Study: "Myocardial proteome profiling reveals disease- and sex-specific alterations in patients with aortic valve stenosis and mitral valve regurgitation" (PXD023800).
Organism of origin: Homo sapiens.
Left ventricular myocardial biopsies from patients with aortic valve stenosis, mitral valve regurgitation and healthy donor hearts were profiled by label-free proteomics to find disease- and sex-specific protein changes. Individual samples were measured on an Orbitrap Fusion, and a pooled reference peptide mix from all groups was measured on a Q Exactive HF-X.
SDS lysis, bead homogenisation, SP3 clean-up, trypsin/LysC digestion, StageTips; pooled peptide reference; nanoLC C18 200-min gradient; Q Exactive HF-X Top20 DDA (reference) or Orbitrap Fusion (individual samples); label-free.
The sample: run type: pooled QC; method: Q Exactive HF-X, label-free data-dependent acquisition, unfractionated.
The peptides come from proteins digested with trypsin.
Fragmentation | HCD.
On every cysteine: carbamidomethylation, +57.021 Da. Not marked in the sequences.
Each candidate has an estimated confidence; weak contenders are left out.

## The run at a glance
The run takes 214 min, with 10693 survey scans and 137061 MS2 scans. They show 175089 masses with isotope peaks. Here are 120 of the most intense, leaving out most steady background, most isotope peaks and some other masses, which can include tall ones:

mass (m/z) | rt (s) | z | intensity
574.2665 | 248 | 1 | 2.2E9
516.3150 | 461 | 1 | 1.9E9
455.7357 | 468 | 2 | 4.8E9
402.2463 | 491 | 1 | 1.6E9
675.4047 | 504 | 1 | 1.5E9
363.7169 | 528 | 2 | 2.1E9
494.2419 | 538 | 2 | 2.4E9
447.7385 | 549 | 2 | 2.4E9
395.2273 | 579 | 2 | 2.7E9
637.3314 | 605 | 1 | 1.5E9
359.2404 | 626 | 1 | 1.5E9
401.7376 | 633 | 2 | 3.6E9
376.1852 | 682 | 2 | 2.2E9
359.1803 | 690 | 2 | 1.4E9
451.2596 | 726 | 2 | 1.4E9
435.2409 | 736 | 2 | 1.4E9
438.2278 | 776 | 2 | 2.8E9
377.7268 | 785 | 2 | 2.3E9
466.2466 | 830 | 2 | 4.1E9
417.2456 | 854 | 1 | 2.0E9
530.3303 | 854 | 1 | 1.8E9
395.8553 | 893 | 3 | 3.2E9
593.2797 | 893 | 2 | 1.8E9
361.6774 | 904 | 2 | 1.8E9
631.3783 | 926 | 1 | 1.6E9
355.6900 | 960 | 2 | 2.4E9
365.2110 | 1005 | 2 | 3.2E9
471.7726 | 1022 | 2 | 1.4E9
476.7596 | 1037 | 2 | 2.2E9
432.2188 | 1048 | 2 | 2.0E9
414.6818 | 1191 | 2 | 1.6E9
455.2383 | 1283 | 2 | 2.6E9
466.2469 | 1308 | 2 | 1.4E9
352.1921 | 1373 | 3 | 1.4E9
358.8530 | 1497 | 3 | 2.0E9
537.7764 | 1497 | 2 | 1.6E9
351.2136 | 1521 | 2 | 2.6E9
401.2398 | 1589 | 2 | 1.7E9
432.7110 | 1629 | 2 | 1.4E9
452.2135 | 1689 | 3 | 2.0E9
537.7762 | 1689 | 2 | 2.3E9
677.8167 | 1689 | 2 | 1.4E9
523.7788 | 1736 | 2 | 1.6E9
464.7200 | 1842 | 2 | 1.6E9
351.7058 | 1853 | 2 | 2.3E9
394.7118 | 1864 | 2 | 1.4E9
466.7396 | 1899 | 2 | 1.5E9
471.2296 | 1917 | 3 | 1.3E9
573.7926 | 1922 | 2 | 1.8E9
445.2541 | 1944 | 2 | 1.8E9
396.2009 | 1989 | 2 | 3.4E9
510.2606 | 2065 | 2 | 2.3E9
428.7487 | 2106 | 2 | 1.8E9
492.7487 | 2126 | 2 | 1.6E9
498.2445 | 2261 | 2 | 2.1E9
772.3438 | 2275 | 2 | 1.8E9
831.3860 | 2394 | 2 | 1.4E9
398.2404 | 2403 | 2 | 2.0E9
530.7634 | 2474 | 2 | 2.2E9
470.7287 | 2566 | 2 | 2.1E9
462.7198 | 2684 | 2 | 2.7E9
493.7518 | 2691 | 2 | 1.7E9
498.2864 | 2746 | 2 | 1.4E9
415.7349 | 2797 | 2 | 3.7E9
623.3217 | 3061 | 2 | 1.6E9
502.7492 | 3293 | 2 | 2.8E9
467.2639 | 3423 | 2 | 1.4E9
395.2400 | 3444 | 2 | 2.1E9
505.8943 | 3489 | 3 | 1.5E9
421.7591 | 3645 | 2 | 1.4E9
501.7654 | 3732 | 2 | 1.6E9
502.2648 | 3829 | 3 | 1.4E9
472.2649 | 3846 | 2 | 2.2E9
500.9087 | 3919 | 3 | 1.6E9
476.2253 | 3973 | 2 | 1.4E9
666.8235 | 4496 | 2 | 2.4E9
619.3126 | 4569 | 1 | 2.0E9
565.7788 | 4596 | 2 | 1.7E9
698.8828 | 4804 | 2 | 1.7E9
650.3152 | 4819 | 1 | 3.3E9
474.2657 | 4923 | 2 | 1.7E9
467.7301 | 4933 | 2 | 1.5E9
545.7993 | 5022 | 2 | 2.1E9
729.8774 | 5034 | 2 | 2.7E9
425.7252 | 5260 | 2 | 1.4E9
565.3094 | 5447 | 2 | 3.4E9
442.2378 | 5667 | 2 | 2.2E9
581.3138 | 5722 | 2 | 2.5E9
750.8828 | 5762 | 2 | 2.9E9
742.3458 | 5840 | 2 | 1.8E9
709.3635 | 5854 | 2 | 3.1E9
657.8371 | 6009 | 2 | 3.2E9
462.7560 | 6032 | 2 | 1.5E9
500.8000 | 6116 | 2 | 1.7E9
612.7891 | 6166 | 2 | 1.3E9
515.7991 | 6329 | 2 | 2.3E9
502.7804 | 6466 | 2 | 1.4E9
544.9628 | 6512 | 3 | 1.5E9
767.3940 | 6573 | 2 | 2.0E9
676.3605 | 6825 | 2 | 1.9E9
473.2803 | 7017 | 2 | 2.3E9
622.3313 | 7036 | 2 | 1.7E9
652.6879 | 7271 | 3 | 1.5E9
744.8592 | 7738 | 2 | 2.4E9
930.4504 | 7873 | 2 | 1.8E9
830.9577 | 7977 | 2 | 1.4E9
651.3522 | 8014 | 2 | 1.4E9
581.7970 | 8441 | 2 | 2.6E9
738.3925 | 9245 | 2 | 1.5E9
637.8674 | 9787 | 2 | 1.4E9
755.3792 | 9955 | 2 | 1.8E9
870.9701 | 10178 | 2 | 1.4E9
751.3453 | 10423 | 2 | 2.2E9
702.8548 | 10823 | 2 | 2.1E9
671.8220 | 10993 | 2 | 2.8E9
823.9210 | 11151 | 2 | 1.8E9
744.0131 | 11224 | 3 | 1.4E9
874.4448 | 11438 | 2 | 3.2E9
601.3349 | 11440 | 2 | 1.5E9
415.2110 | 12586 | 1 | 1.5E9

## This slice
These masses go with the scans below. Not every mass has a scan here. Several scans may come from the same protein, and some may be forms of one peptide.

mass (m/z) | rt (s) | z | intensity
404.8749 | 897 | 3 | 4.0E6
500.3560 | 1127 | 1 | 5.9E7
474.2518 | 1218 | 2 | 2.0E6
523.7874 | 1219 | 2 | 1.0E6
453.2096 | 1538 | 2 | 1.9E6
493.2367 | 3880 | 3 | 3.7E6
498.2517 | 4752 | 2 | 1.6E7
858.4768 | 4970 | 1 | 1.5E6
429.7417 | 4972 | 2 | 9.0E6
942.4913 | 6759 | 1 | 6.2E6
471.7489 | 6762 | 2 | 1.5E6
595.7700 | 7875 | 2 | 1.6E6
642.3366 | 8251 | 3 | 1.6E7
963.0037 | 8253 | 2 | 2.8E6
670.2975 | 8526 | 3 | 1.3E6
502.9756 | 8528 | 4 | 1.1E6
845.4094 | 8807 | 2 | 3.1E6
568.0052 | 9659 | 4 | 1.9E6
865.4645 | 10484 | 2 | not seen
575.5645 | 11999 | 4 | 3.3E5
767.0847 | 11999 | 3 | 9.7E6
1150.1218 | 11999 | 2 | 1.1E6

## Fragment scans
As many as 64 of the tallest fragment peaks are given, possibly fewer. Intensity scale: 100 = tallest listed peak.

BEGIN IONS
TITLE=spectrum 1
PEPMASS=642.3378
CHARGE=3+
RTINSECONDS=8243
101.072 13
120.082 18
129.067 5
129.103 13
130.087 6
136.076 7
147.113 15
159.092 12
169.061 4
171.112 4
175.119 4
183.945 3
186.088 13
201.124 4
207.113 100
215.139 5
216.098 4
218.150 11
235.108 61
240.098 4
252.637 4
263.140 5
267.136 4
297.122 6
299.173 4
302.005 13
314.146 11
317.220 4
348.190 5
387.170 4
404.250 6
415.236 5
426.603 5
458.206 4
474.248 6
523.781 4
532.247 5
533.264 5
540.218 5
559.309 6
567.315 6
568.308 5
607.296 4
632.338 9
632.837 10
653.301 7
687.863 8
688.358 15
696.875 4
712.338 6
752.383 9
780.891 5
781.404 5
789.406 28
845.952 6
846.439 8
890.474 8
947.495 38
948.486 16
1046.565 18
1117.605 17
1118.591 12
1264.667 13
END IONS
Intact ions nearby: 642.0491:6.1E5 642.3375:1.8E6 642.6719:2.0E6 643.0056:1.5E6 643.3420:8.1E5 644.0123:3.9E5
Putative peptide: SFIGQQFAVGSHVYSVAK (prob. 0.99)
Source protein: Phosphoglucomutase-like protein 5 (PGM5, Q15124)
Interpreted peaks:
m/z 147.113: y1 +K
m/z 218.150: y2 +A
m/z 317.220: y3 +V
m/z 404.250: y4 +S
m/z 567.315: y5 +Y
m/z 890.474: y8 +SHV
m/z 947.495: y9 +G
m/z 474.248: y9^2+
m/z 1046.565: y10 +V
m/z 523.781: y10^2+
m/z 1117.605: y11 +A
m/z 559.309: y11^2+
m/z 1264.667: y12 +F
m/z 632.837: y12^2+
m/z 696.875: y13^2+ +Q
m/z 789.406: y15^2+ +GQ
m/z 845.952: y16^2+ +I
m/z 235.108: b2 +SF
m/z 348.190: b3 +I
m/z 533.264: b5 +GQ
m/z 129.103: y1-18
m/z 130.087: y1-17
m/z 201.124: y2-17
m/z 687.863: y13-18^2+
m/z 688.358: y13-17^2+
m/z 780.891: y15-17^2+
m/z 752.383: b14-18^2+
m/z 207.113: a2
m/z 171.112: int(IG)
m/z 186.088: int(GQ)
m/z 263.140: int(VY)
m/z 299.173: int(IGQ)
m/z 314.146: int(GQQ)
m/z 101.072: immonium Q
m/z 120.082: immonium F
m/z 136.076: immonium Y

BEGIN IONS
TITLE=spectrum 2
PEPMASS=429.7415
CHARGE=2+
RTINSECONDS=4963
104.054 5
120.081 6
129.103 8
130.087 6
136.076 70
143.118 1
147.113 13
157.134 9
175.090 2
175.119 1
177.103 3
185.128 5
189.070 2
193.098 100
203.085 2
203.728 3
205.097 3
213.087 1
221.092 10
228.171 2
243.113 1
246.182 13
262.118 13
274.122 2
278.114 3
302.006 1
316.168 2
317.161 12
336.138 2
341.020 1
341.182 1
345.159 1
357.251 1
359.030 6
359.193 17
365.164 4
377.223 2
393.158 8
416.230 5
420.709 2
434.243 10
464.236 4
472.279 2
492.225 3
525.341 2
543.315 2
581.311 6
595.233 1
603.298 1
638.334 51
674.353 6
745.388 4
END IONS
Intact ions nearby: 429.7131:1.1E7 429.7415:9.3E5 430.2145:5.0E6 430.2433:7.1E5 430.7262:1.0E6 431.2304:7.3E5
Putative peptide: LAMAIPDK (prob. 0.99)
Source protein: 1,4-alpha-glucan-branching enzyme (GBE1, Q04446)
Interpreted peaks:
m/z 147.113: y1 +K
m/z 359.193: y3 +PD
m/z 472.279: y4 +I
m/z 543.315: y5 +A
m/z 674.353: y6 +M
m/z 745.388: y7 +A
m/z 185.128: b2 +LA
m/z 316.168: b3 +M
m/z 129.103: y1-18
m/z 130.087: y1-17
m/z 341.182: y3-18
m/z 157.134: a2
m/z 104.054: immonium M
Apparently also in the isolation window: GYGFGMVK (2+), giving b2 221.092, y2 246.182, b3 278.114, y3 377.223, y4 434.243, y5 581.311, y6 638.334

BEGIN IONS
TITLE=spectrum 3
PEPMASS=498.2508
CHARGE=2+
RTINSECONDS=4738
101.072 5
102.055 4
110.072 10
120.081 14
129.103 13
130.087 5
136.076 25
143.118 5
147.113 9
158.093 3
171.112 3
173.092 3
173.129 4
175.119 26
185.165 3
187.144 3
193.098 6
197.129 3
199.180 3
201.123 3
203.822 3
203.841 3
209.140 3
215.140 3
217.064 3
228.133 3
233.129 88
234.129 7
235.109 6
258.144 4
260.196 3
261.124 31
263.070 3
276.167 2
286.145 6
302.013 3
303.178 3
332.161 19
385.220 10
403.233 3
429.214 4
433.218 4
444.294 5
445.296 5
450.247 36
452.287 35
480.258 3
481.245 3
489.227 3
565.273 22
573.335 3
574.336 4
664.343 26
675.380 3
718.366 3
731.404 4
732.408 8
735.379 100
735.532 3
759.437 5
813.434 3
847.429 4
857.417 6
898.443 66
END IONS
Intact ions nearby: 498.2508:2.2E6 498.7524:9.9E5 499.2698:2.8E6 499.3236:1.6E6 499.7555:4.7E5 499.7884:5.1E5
Putative peptide: PYAVDFQR (prob. 0.99)
Source protein: 1,4-alpha-glucan-branching enzyme (GBE1, Q04446)
Interpreted peaks:
m/z 175.119: y1 +R
m/z 303.178: y2 +Q
m/z 450.247: y3 +F
m/z 565.273: y4 +D
m/z 664.343: y5 +V
m/z 735.379: y6 +A
m/z 898.443: y7 +Y
m/z 261.124: b2 +PY
m/z 332.161: b3 +A
m/z 158.093: y1-17
m/z 433.218: y3-17
m/z 233.129: a2
m/z 143.118: int(AV-28)
m/z 171.112: int(AV)
m/z 235.109: int(YA)
m/z 101.072: immonium Q
m/z 120.081: immonium F
m/z 136.076: immonium Y

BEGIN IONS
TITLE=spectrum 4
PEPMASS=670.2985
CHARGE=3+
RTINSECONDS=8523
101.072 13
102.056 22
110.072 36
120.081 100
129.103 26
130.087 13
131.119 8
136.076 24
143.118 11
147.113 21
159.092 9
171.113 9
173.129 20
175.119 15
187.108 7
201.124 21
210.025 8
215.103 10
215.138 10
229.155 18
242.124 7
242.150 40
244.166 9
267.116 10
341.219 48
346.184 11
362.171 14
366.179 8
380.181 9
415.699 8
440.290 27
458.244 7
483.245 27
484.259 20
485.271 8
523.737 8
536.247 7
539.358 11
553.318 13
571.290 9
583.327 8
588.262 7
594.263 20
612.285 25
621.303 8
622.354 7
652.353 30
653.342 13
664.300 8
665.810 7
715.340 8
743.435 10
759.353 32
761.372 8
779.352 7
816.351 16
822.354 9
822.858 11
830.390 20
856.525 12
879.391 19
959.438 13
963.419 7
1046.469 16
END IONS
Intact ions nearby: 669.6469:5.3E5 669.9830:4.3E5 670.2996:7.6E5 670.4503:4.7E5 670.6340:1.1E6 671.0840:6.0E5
Putative peptide: LDHSTDFFSEAFEHNGR (prob. 0.99)
Source protein: 1,4-alpha-glucan-branching enzyme (GBE1, Q04446)
Interpreted peaks:
m/z 175.119: y1 +R
m/z 346.184: y3 +NG
m/z 483.245: y4 +H
m/z 242.124: y4^2+
m/z 612.285: y5 +E
m/z 759.353: y6 +F
m/z 380.181: y6^2+
m/z 830.390: y7 +A
m/z 415.699: y7^2+
m/z 959.438: y8 +E
m/z 1046.469: y9 +S
m/z 523.737: y9^2+
m/z 822.354: y14^2+
m/z 594.263: y15^3+ +H
m/z 366.179: b3 +LDH
m/z 816.351: b7
m/z 963.419: b8 +F
m/z 588.262: y10-18^2+
m/z 536.247: b5-18
m/z 201.124: a2
m/z 664.300: precursor-18^3+
m/z 102.056: immonium E
m/z 110.072: immonium H
m/z 120.081: immonium F
m/z 822.858: y14^2+ iso1

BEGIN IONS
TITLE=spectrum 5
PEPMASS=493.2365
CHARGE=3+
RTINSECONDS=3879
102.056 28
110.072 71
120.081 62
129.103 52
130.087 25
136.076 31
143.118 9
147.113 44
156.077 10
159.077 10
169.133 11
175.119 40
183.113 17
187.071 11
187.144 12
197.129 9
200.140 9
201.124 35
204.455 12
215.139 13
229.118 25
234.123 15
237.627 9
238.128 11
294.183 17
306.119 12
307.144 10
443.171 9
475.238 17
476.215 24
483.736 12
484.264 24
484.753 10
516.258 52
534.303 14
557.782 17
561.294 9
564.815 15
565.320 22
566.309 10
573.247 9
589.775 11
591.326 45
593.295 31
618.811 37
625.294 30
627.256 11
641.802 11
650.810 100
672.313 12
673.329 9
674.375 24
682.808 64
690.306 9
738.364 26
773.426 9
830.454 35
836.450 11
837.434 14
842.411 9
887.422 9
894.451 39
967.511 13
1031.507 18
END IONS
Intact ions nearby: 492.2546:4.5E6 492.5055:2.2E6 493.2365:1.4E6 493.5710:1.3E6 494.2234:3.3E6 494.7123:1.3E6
Putative peptide: IDAM[+15.9949]HGVM[+15.9949]GPYVR (prob. 0.99)
Source protein: Phosphoglucomutase-like protein 5 (PGM5, Q15124)
Interpreted peaks:
m/z 175.119: y1 +R
m/z 534.303: y4 +PYV
m/z 591.326: y5 +G
m/z 738.364: y6 +M[+15.9949]
m/z 837.434: y7 +V
m/z 894.451: y8 +G
m/z 1031.507: y9 +H
m/z 516.258: y9^2+
m/z 589.775: y10^2+ +M[+15.9949]
m/z 625.294: y11^2+ +A
m/z 682.808: y12^2+ +D
m/z 229.118: b2 +ID
m/z 773.426: y7-64
m/z 830.454: y8-64
m/z 967.511: y9-64
m/z 593.295: y11-64^2+
m/z 650.810: y12-64^2+
m/z 201.124: a2
m/z 110.072: immonium H
m/z 136.076: immonium Y

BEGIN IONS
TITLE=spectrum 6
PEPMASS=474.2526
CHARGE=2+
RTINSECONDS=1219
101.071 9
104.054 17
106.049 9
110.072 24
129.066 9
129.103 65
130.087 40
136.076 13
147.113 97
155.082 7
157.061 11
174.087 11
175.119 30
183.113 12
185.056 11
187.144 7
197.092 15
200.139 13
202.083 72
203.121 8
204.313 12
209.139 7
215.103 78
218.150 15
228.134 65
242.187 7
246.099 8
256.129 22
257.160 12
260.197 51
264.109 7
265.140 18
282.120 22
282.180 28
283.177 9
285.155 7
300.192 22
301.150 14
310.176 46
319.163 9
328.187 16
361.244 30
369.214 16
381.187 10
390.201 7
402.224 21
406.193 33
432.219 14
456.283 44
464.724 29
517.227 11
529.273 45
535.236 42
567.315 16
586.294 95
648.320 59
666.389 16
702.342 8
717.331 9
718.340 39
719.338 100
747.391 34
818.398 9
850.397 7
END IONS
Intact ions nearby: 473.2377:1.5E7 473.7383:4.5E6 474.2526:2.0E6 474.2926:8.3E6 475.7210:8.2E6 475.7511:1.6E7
Relative to scan 1, this peptide measures about 977.50 Da lighter. Recurring here: that scan's y1, y2 and y5.
Putative peptide: GSHVYSVAK (prob. 0.99)
Source protein: Phosphoglucomutase-like protein 5 (PGM5, Q15124)
Interpreted peaks:
m/z 147.113: y1 +K
m/z 218.150: y2 +A
m/z 567.315: y5 +YSV
m/z 666.389: y6 +V
m/z 402.224: y7^2+ +H
m/z 282.120: b3 +GSH
m/z 381.187: b4 +V
m/z 129.103: y1-18
m/z 130.087: y1-17
m/z 200.139: y2-18
m/z 300.192: y3-17
m/z 264.109: b3-18
m/z 110.072: immonium H
m/z 136.076: immonium Y

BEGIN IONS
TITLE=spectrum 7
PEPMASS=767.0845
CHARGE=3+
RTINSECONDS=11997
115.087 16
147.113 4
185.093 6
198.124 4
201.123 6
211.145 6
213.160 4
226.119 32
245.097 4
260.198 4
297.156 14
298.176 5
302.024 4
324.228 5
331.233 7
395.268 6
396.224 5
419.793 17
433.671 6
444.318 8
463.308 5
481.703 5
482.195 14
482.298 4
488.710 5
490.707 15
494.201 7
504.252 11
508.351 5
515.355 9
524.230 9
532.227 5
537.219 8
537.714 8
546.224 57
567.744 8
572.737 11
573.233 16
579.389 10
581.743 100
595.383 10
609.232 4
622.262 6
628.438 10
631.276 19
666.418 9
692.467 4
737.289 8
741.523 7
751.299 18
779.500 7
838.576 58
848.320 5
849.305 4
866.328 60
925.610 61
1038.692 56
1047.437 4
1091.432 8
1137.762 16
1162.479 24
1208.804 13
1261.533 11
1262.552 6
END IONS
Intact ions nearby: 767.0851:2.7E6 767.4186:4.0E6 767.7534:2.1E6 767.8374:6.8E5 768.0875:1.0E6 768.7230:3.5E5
Putative peptide: DPSGHDQEPQAVLSPLIAIALK (prob. 0.99)
Source protein: Phosphoglucomutase-like protein 5 (PGM5, Q15124)
Interpreted peaks:
m/z 147.113: y1 +K
m/z 260.198: y2 +L
m/z 331.233: y3 +A
m/z 444.318: y4 +I
m/z 515.355: y5 +A
m/z 628.438: y6 +I
m/z 741.523: y7 +L
m/z 838.576: y8 +P
m/z 419.793: y8^2+
m/z 925.610: y9 +S
m/z 463.308: y9^2+
m/z 1038.692: y10 +L
m/z 1137.762: y11 +V
m/z 1208.804: y12 +A
m/z 494.201: b5
m/z 609.232: b6 +D
m/z 737.289: b7 +Q
m/z 866.328: b8 +E
m/z 433.671: b8^2+
m/z 482.195: b9^2+ +P
m/z 1091.432: b10 +Q
m/z 546.224: b10^2+
m/z 1162.479: b11 +A
m/z 581.743: b11^2+
m/z 631.276: b12^2+ +V
m/z 848.320: b8-18
m/z 849.305: b8-17
m/z 537.219: b10-18^2+
m/z 537.714: b10-17^2+
m/z 572.737: b11-18^2+
m/z 573.233: b11-17^2+
m/z 185.093: a2
m/z 198.124: int(PQ-28)
m/z 201.123: int(LS)
m/z 211.145: int(PL)
m/z 213.160: int(VL)
m/z 226.119: int(PQ)
m/z 297.156: int(PQA)
m/z 298.176: int(LSP)
m/z 324.228: int(PLI)
m/z 395.268: int(PLIA)
m/z 396.224: int(PQAV)
m/z 508.351: int(PLIAI)
m/z 579.389: int(PLIAIA)
m/z 622.262: int(PSGHDQ)

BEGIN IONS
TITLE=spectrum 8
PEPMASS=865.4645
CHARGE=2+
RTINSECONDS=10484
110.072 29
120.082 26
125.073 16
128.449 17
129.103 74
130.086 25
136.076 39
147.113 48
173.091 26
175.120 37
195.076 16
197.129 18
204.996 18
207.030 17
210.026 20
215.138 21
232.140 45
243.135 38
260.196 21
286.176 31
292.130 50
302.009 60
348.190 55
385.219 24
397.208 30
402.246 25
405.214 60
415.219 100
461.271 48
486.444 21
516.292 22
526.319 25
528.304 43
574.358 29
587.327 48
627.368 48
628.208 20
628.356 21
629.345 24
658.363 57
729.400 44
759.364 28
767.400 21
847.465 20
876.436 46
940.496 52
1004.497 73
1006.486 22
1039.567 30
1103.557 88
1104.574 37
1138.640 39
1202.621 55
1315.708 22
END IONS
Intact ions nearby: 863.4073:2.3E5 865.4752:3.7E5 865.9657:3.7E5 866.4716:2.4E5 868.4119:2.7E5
Putative peptide: TAIEIVVQM[+15.9949]AAANGIGR (prob. 0.99)
Source protein: Phosphoglucomutase-like protein 5 (PGM5, Q15124)
Interpreted peaks:
m/z 175.120: y1 +R
m/z 232.140: y2 +G
m/z 402.246: y4 +GI
m/z 516.292: y5 +N
m/z 587.327: y6 +A
m/z 658.363: y7 +A
m/z 729.400: y8 +A
m/z 876.436: y9 +M[+15.9949]
m/z 1004.497: y10 +Q
m/z 1103.557: y11 +V
m/z 1202.621: y12 +V
m/z 1315.708: y13 +I
m/z 173.091: b2 +TA
m/z 286.176: b3 +I
m/z 415.219: b4 +E
m/z 528.304: b5 +I
m/z 627.368: b6 +V
m/z 385.219: y4-17
m/z 940.496: y10-64
m/z 1039.567: y11-64
m/z 1138.640: y12-64
m/z 397.208: b4-18
m/z 215.138: int(IE-28)
m/z 243.135: int(IE)

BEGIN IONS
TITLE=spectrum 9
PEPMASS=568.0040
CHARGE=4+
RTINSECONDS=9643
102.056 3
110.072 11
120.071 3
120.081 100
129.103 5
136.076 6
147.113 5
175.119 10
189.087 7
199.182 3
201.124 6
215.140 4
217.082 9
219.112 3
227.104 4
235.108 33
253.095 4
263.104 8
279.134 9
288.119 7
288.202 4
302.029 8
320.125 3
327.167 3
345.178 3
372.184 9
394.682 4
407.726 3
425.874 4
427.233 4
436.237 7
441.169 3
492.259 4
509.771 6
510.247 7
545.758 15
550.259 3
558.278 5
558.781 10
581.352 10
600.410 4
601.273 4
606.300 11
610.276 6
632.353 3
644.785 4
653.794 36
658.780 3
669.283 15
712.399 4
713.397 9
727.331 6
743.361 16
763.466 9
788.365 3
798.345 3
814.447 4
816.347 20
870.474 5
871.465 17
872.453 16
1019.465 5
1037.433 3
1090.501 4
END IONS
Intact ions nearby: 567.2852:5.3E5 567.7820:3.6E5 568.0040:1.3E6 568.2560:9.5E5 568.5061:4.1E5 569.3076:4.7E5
Against scan 4, this peptide measures about 260.11 Da heavier. The peaks in common include scan 4's b7. Moved by the same mass, divided by the ion's charge: that scan's y3 to 606.300 (y5 here), y4 to 743.361 (y6 here), y4^2+ to 372.184 (y6^2+ here), y6 to 1019.465 (y8 here), y6^2+ to 510.247 (y8^2+ here).
Putative peptide: LDHSTDFFSEAFEHNGRPY (prob. 0.99)
Source protein: 1,4-alpha-glucan-branching enzyme (GBE1, Q04446)
Interpreted peaks:
m/z 279.134: y2 +PY
m/z 492.259: y4 +GR
m/z 606.300: y5 +N
m/z 743.361: y6 +H
m/z 372.184: y6^2+
m/z 1019.465: y8 +FE
m/z 510.247: y8^2+
m/z 1090.501: y9 +A
m/z 545.758: y9^2+
m/z 610.276: y10^2+ +E
m/z 653.794: y11^2+ +S
m/z 727.331: y12^2+ +F
m/z 227.104: b4^2+
m/z 669.283: b6 +TD
m/z 816.347: b7 +F
m/z 601.273: y10-18^2+
m/z 644.785: y11-18^2+
m/z 798.345: b7-18
m/z 201.124: a2
m/z 189.087: int(ST)
m/z 217.082: int(TD)
m/z 219.112: int(AF)
m/z 235.108: int(FS)
m/z 253.095: int(DH)
m/z 263.104: int(DF)
m/z 288.119: int(SEA)
m/z 102.056: immonium E
m/z 110.072: immonium H
m/z 120.081: immonium F
m/z 136.076: immonium Y

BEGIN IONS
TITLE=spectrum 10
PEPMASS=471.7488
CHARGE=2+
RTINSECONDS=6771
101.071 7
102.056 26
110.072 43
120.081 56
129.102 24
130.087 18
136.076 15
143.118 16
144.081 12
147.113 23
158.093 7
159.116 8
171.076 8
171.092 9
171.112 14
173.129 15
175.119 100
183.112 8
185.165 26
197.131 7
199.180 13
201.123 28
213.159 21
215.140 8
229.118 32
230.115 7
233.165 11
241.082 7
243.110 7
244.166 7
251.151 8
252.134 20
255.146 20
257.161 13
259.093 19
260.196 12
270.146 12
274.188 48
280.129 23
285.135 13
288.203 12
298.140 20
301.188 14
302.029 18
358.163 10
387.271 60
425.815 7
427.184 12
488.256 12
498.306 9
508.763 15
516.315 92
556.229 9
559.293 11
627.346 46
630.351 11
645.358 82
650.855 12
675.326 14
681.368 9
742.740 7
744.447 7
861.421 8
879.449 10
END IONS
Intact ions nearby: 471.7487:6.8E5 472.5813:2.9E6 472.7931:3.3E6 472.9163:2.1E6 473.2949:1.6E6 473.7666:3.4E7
Putative peptide: [-17.0265]-QSVEEIVR (prob. 0.99)
Source protein: Phosphoglucomutase-like protein 5 (PGM5, Q15124)
Interpreted peaks:
m/z 175.119: y1 +R
m/z 274.188: y2 +V
m/z 387.271: y3 +I
m/z 516.315: y4 +E
m/z 645.358: y5 +E
m/z 298.140: b3 +[-17.0265]-QSV
m/z 427.184: b4 +E
m/z 556.229: b5 +E
m/z 158.093: y1-17
m/z 257.161: y2-17
m/z 498.306: y4-18
m/z 627.346: y5-18
m/z 280.129: b3-18
m/z 171.076: a2
m/z 270.146: a3
m/z 185.165: int(IV-28)
m/z 201.123: int(VE-28)
m/z 213.159: int(IV)
m/z 229.118: int(VE)
m/z 241.082: int(EE-18)
m/z 259.093: int(EE)
m/z 358.163: int(VEE)
m/z 101.071: immonium Q
m/z 102.056: immonium E

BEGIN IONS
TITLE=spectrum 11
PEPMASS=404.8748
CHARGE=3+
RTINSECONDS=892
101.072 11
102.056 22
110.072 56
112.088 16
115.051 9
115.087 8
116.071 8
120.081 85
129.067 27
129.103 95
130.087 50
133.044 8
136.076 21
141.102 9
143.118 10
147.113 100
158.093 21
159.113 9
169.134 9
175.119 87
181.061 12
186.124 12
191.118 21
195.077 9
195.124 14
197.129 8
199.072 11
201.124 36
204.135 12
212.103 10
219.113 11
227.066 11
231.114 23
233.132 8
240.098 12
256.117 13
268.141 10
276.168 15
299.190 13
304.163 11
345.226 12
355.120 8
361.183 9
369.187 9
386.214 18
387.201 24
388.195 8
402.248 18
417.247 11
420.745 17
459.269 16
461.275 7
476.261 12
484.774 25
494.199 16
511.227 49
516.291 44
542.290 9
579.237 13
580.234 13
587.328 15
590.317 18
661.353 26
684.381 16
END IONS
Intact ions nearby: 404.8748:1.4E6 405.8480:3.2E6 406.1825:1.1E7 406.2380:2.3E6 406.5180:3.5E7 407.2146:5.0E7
Putative peptide: EDQRPAGGGGLR (prob. 0.99)
Source protein: Phosphoglucomutase-like protein 5 (PGM5, Q15124)
Interpreted peaks:
m/z 175.119: y1 +R
m/z 345.226: y3 +GL
m/z 402.248: y4 +G
m/z 459.269: y5 +G
m/z 516.291: y6 +G
m/z 587.328: y7 +A
m/z 684.381: y8 +P
m/z 420.745: y9^2+ +R
m/z 484.774: y10^2+ +Q
m/z 542.290: y11^2+ +D
m/z 158.093: y1-17
m/z 476.261: y10-17^2+
m/z 227.066: b2-18
m/z 511.227: b4-18
m/z 256.117: b4-18^2+
m/z 102.056: a1
m/z 101.072: immonium Q
m/z 112.088: immonium R-17

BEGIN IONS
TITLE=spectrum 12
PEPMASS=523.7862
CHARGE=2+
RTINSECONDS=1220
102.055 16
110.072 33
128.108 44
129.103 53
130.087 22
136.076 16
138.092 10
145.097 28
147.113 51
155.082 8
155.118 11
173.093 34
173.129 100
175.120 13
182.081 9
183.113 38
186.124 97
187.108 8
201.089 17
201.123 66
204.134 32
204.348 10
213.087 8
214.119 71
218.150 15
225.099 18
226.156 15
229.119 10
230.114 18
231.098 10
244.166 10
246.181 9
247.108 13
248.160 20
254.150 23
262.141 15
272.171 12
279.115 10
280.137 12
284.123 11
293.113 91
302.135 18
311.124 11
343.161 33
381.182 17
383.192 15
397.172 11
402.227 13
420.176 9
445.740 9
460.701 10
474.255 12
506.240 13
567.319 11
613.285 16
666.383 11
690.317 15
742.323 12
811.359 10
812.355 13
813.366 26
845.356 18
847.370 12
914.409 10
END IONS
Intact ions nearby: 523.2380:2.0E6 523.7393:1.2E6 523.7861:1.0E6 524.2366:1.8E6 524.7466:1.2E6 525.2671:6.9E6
Relative to scan 6, the neutral mass is about 99.07 Da heavier. The two peak together, so the shorter may have broken off the longer in the ion source. The peaks in common include scan 6's y1, y2, y5, y6 and y7^2+. Moved by the same mass: that scan's b3 to 381.182 (b4 here).
Putative peptide: VGSHVYSVAK (prob. 0.99)
Source protein: Phosphoglucomutase-like protein 5 (PGM5, Q15124)
Interpreted peaks:
m/z 147.113: y1 +K
m/z 218.150: y2 +A
m/z 567.319: y5 +YSV
m/z 666.383: y6 +V
m/z 402.227: y7^2+ +H
m/z 445.740: y8^2+ +S
m/z 474.255: y9^2+ +G
m/z 381.182: b4
m/z 130.087: y1-17
m/z 201.123: y2-17
m/z 129.103: a2
m/z 110.072: immonium H
m/z 136.076: immonium Y

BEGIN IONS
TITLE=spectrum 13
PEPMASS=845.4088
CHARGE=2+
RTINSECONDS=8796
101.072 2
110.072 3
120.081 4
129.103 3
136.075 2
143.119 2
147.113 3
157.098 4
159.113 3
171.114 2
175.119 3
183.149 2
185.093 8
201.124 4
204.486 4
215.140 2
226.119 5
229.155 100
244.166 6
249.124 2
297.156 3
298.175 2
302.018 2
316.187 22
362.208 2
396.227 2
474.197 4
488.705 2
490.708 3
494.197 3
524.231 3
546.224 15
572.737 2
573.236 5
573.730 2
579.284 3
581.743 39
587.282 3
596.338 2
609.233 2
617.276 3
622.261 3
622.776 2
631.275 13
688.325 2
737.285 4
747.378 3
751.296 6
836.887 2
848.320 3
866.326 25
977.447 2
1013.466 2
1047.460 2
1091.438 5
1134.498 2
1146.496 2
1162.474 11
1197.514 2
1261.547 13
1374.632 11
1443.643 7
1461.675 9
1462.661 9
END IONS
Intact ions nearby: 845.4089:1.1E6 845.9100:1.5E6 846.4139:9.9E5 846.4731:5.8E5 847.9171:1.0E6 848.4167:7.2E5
Against scan 7, the neutral mass is about 609.43 Da lighter. Recurring here: scan 7's b6, b7, b8, b10, b10^2+, b11, b11^2+ and b12^2+. Shifted by that mass: that scan's y8 to 229.155 (y2 here), y9 to 316.187 (y3 here).
Putative peptide: DPSGHDQEPQAVLSPL (prob. 0.99)
Source protein: Phosphoglucomutase-like protein 5 (PGM5, Q15124)
Interpreted peaks:
m/z 229.155: y2 +PL
m/z 316.187: y3 +S
m/z 494.197: b5
m/z 609.233: b6 +D
m/z 737.285: b7 +Q
m/z 866.326: b8 +E
m/z 1091.438: b10 +PQ
m/z 546.224: b10^2+
m/z 1162.474: b11 +A
m/z 581.743: b11^2+
m/z 1261.547: b12 +V
m/z 631.275: b12^2+
m/z 1374.632: b13 +L
m/z 1461.675: b14 +S
m/z 298.175: y3-18
m/z 848.320: b8-18
m/z 572.737: b11-18^2+
m/z 573.236: b11-17^2+
m/z 1443.643: b14-18
m/z 185.093: a2
m/z 836.887: precursor-17^2+
m/z 143.119: int(AV-28)
m/z 171.114: int(AV)
m/z 201.124: int(LS)
m/z 226.119: int(PQ)
m/z 297.156: int(PQA)
m/z 396.227: int(PQAV)
m/z 596.338: int(PQAVLS)
m/z 622.261: int(PSGHDQ)
m/z 101.072: immonium Q
m/z 110.072: immonium H

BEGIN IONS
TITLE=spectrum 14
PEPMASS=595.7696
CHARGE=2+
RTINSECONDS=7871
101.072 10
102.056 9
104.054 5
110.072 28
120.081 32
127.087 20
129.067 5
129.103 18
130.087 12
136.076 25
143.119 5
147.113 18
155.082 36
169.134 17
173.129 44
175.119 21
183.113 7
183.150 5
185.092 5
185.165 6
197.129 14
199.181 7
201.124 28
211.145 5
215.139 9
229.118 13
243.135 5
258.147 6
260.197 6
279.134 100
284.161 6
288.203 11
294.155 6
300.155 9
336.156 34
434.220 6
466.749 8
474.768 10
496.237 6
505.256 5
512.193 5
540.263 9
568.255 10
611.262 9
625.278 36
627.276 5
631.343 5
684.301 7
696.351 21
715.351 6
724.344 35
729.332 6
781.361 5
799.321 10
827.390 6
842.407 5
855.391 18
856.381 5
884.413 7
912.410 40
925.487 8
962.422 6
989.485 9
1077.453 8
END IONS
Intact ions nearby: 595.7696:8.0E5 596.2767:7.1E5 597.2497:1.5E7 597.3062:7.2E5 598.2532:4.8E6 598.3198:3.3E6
Putative peptide: IDAMHGVMGPY (prob. 0.99)
Source protein: Phosphoglucomutase-like protein 5 (PGM5, Q15124)
Interpreted peaks:
m/z 279.134: y2 +PY
m/z 336.156: y3 +G
m/z 962.422: y9
m/z 1077.453: y10 +D
m/z 229.118: b2 +ID
m/z 300.155: b3 +A
m/z 568.255: b5 +MH
m/z 625.278: b6 +G
m/z 724.344: b7 +V
m/z 855.391: b8 +M
m/z 912.410: b9 +G
m/z 201.124: a2
m/z 540.263: a5
m/z 696.351: a7
m/z 827.390: a8
m/z 884.413: a9
m/z 127.087: int(GP-28)
m/z 155.082: int(GP)
m/z 294.155: int(HGV)
m/z 104.054: immonium M
m/z 110.072: immonium H
m/z 136.076: immonium Y

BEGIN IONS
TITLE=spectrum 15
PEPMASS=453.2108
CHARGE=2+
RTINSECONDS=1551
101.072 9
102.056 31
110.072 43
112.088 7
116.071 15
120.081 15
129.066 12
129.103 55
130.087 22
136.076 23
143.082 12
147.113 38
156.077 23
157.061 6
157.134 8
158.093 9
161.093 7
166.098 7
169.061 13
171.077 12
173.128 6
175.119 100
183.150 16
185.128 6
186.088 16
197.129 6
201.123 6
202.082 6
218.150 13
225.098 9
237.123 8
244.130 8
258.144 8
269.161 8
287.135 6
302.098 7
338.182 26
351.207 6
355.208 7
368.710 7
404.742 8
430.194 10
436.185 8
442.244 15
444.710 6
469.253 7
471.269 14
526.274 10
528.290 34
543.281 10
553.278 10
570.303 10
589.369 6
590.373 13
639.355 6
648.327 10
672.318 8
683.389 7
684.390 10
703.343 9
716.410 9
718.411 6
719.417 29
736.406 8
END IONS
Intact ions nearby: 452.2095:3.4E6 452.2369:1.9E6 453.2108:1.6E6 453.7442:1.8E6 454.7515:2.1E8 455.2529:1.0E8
Putative peptide: unidentified

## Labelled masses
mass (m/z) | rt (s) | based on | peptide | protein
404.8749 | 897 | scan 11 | EDQRPAGGGGLR | PGM5
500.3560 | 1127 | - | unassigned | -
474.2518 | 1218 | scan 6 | GSHVYSVAK | PGM5
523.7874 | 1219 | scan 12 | VGSHVYSVAK | PGM5
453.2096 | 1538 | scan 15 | unassigned | -
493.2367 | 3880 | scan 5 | IDAM[+15.9949]HGVM[+15.9949]GPYVR | PGM5
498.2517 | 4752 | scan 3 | PYAVDFQR | GBE1
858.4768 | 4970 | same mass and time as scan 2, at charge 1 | LAMAIPDK | GBE1
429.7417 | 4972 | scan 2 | LAMAIPDK | GBE1
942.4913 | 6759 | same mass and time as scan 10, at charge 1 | [-17.0265]-QSVEEIVR | PGM5
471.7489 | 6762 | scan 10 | [-17.0265]-QSVEEIVR | PGM5
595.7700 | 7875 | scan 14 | IDAMHGVMGPY | PGM5
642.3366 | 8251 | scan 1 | SFIGQQFAVGSHVYSVAK | PGM5
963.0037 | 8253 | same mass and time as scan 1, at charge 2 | SFIGQQFAVGSHVYSVAK | PGM5
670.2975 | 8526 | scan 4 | LDHSTDFFSEAFEHNGR | GBE1
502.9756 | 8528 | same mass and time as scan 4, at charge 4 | LDHSTDFFSEAFEHNGR | GBE1
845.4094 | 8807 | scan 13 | DPSGHDQEPQAVLSPL | PGM5
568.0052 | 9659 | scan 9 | LDHSTDFFSEAFEHNGRPY | GBE1
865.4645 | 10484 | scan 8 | TAIEIVVQM[+15.9949]AAANGIGR | PGM5
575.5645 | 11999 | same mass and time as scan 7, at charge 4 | DPSGHDQEPQAVLSPLIAIALK | PGM5
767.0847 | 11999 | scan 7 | DPSGHDQEPQAVLSPLIAIALK | PGM5
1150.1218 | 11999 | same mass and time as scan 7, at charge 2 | DPSGHDQEPQAVLSPLIAIALK | PGM5

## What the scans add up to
- Scans 1, 5, 6, 7, 8, 10, 11, 12, 13 and 14: 10 peptides of Phosphoglucomutase-like protein 5 (PGM5, Q15124). These scans cover residues 17-28, 74-90, 227-239, 412-419, 458-475 and 529-550 of its 567 residues.
- Scans 2, 3, 4 and 9: 4 peptides of 1,4-alpha-glucan-branching enzyme (GBE1, Q04446). These scans cover residues 40-47, 435-442 and 663-681 of its 702 residues.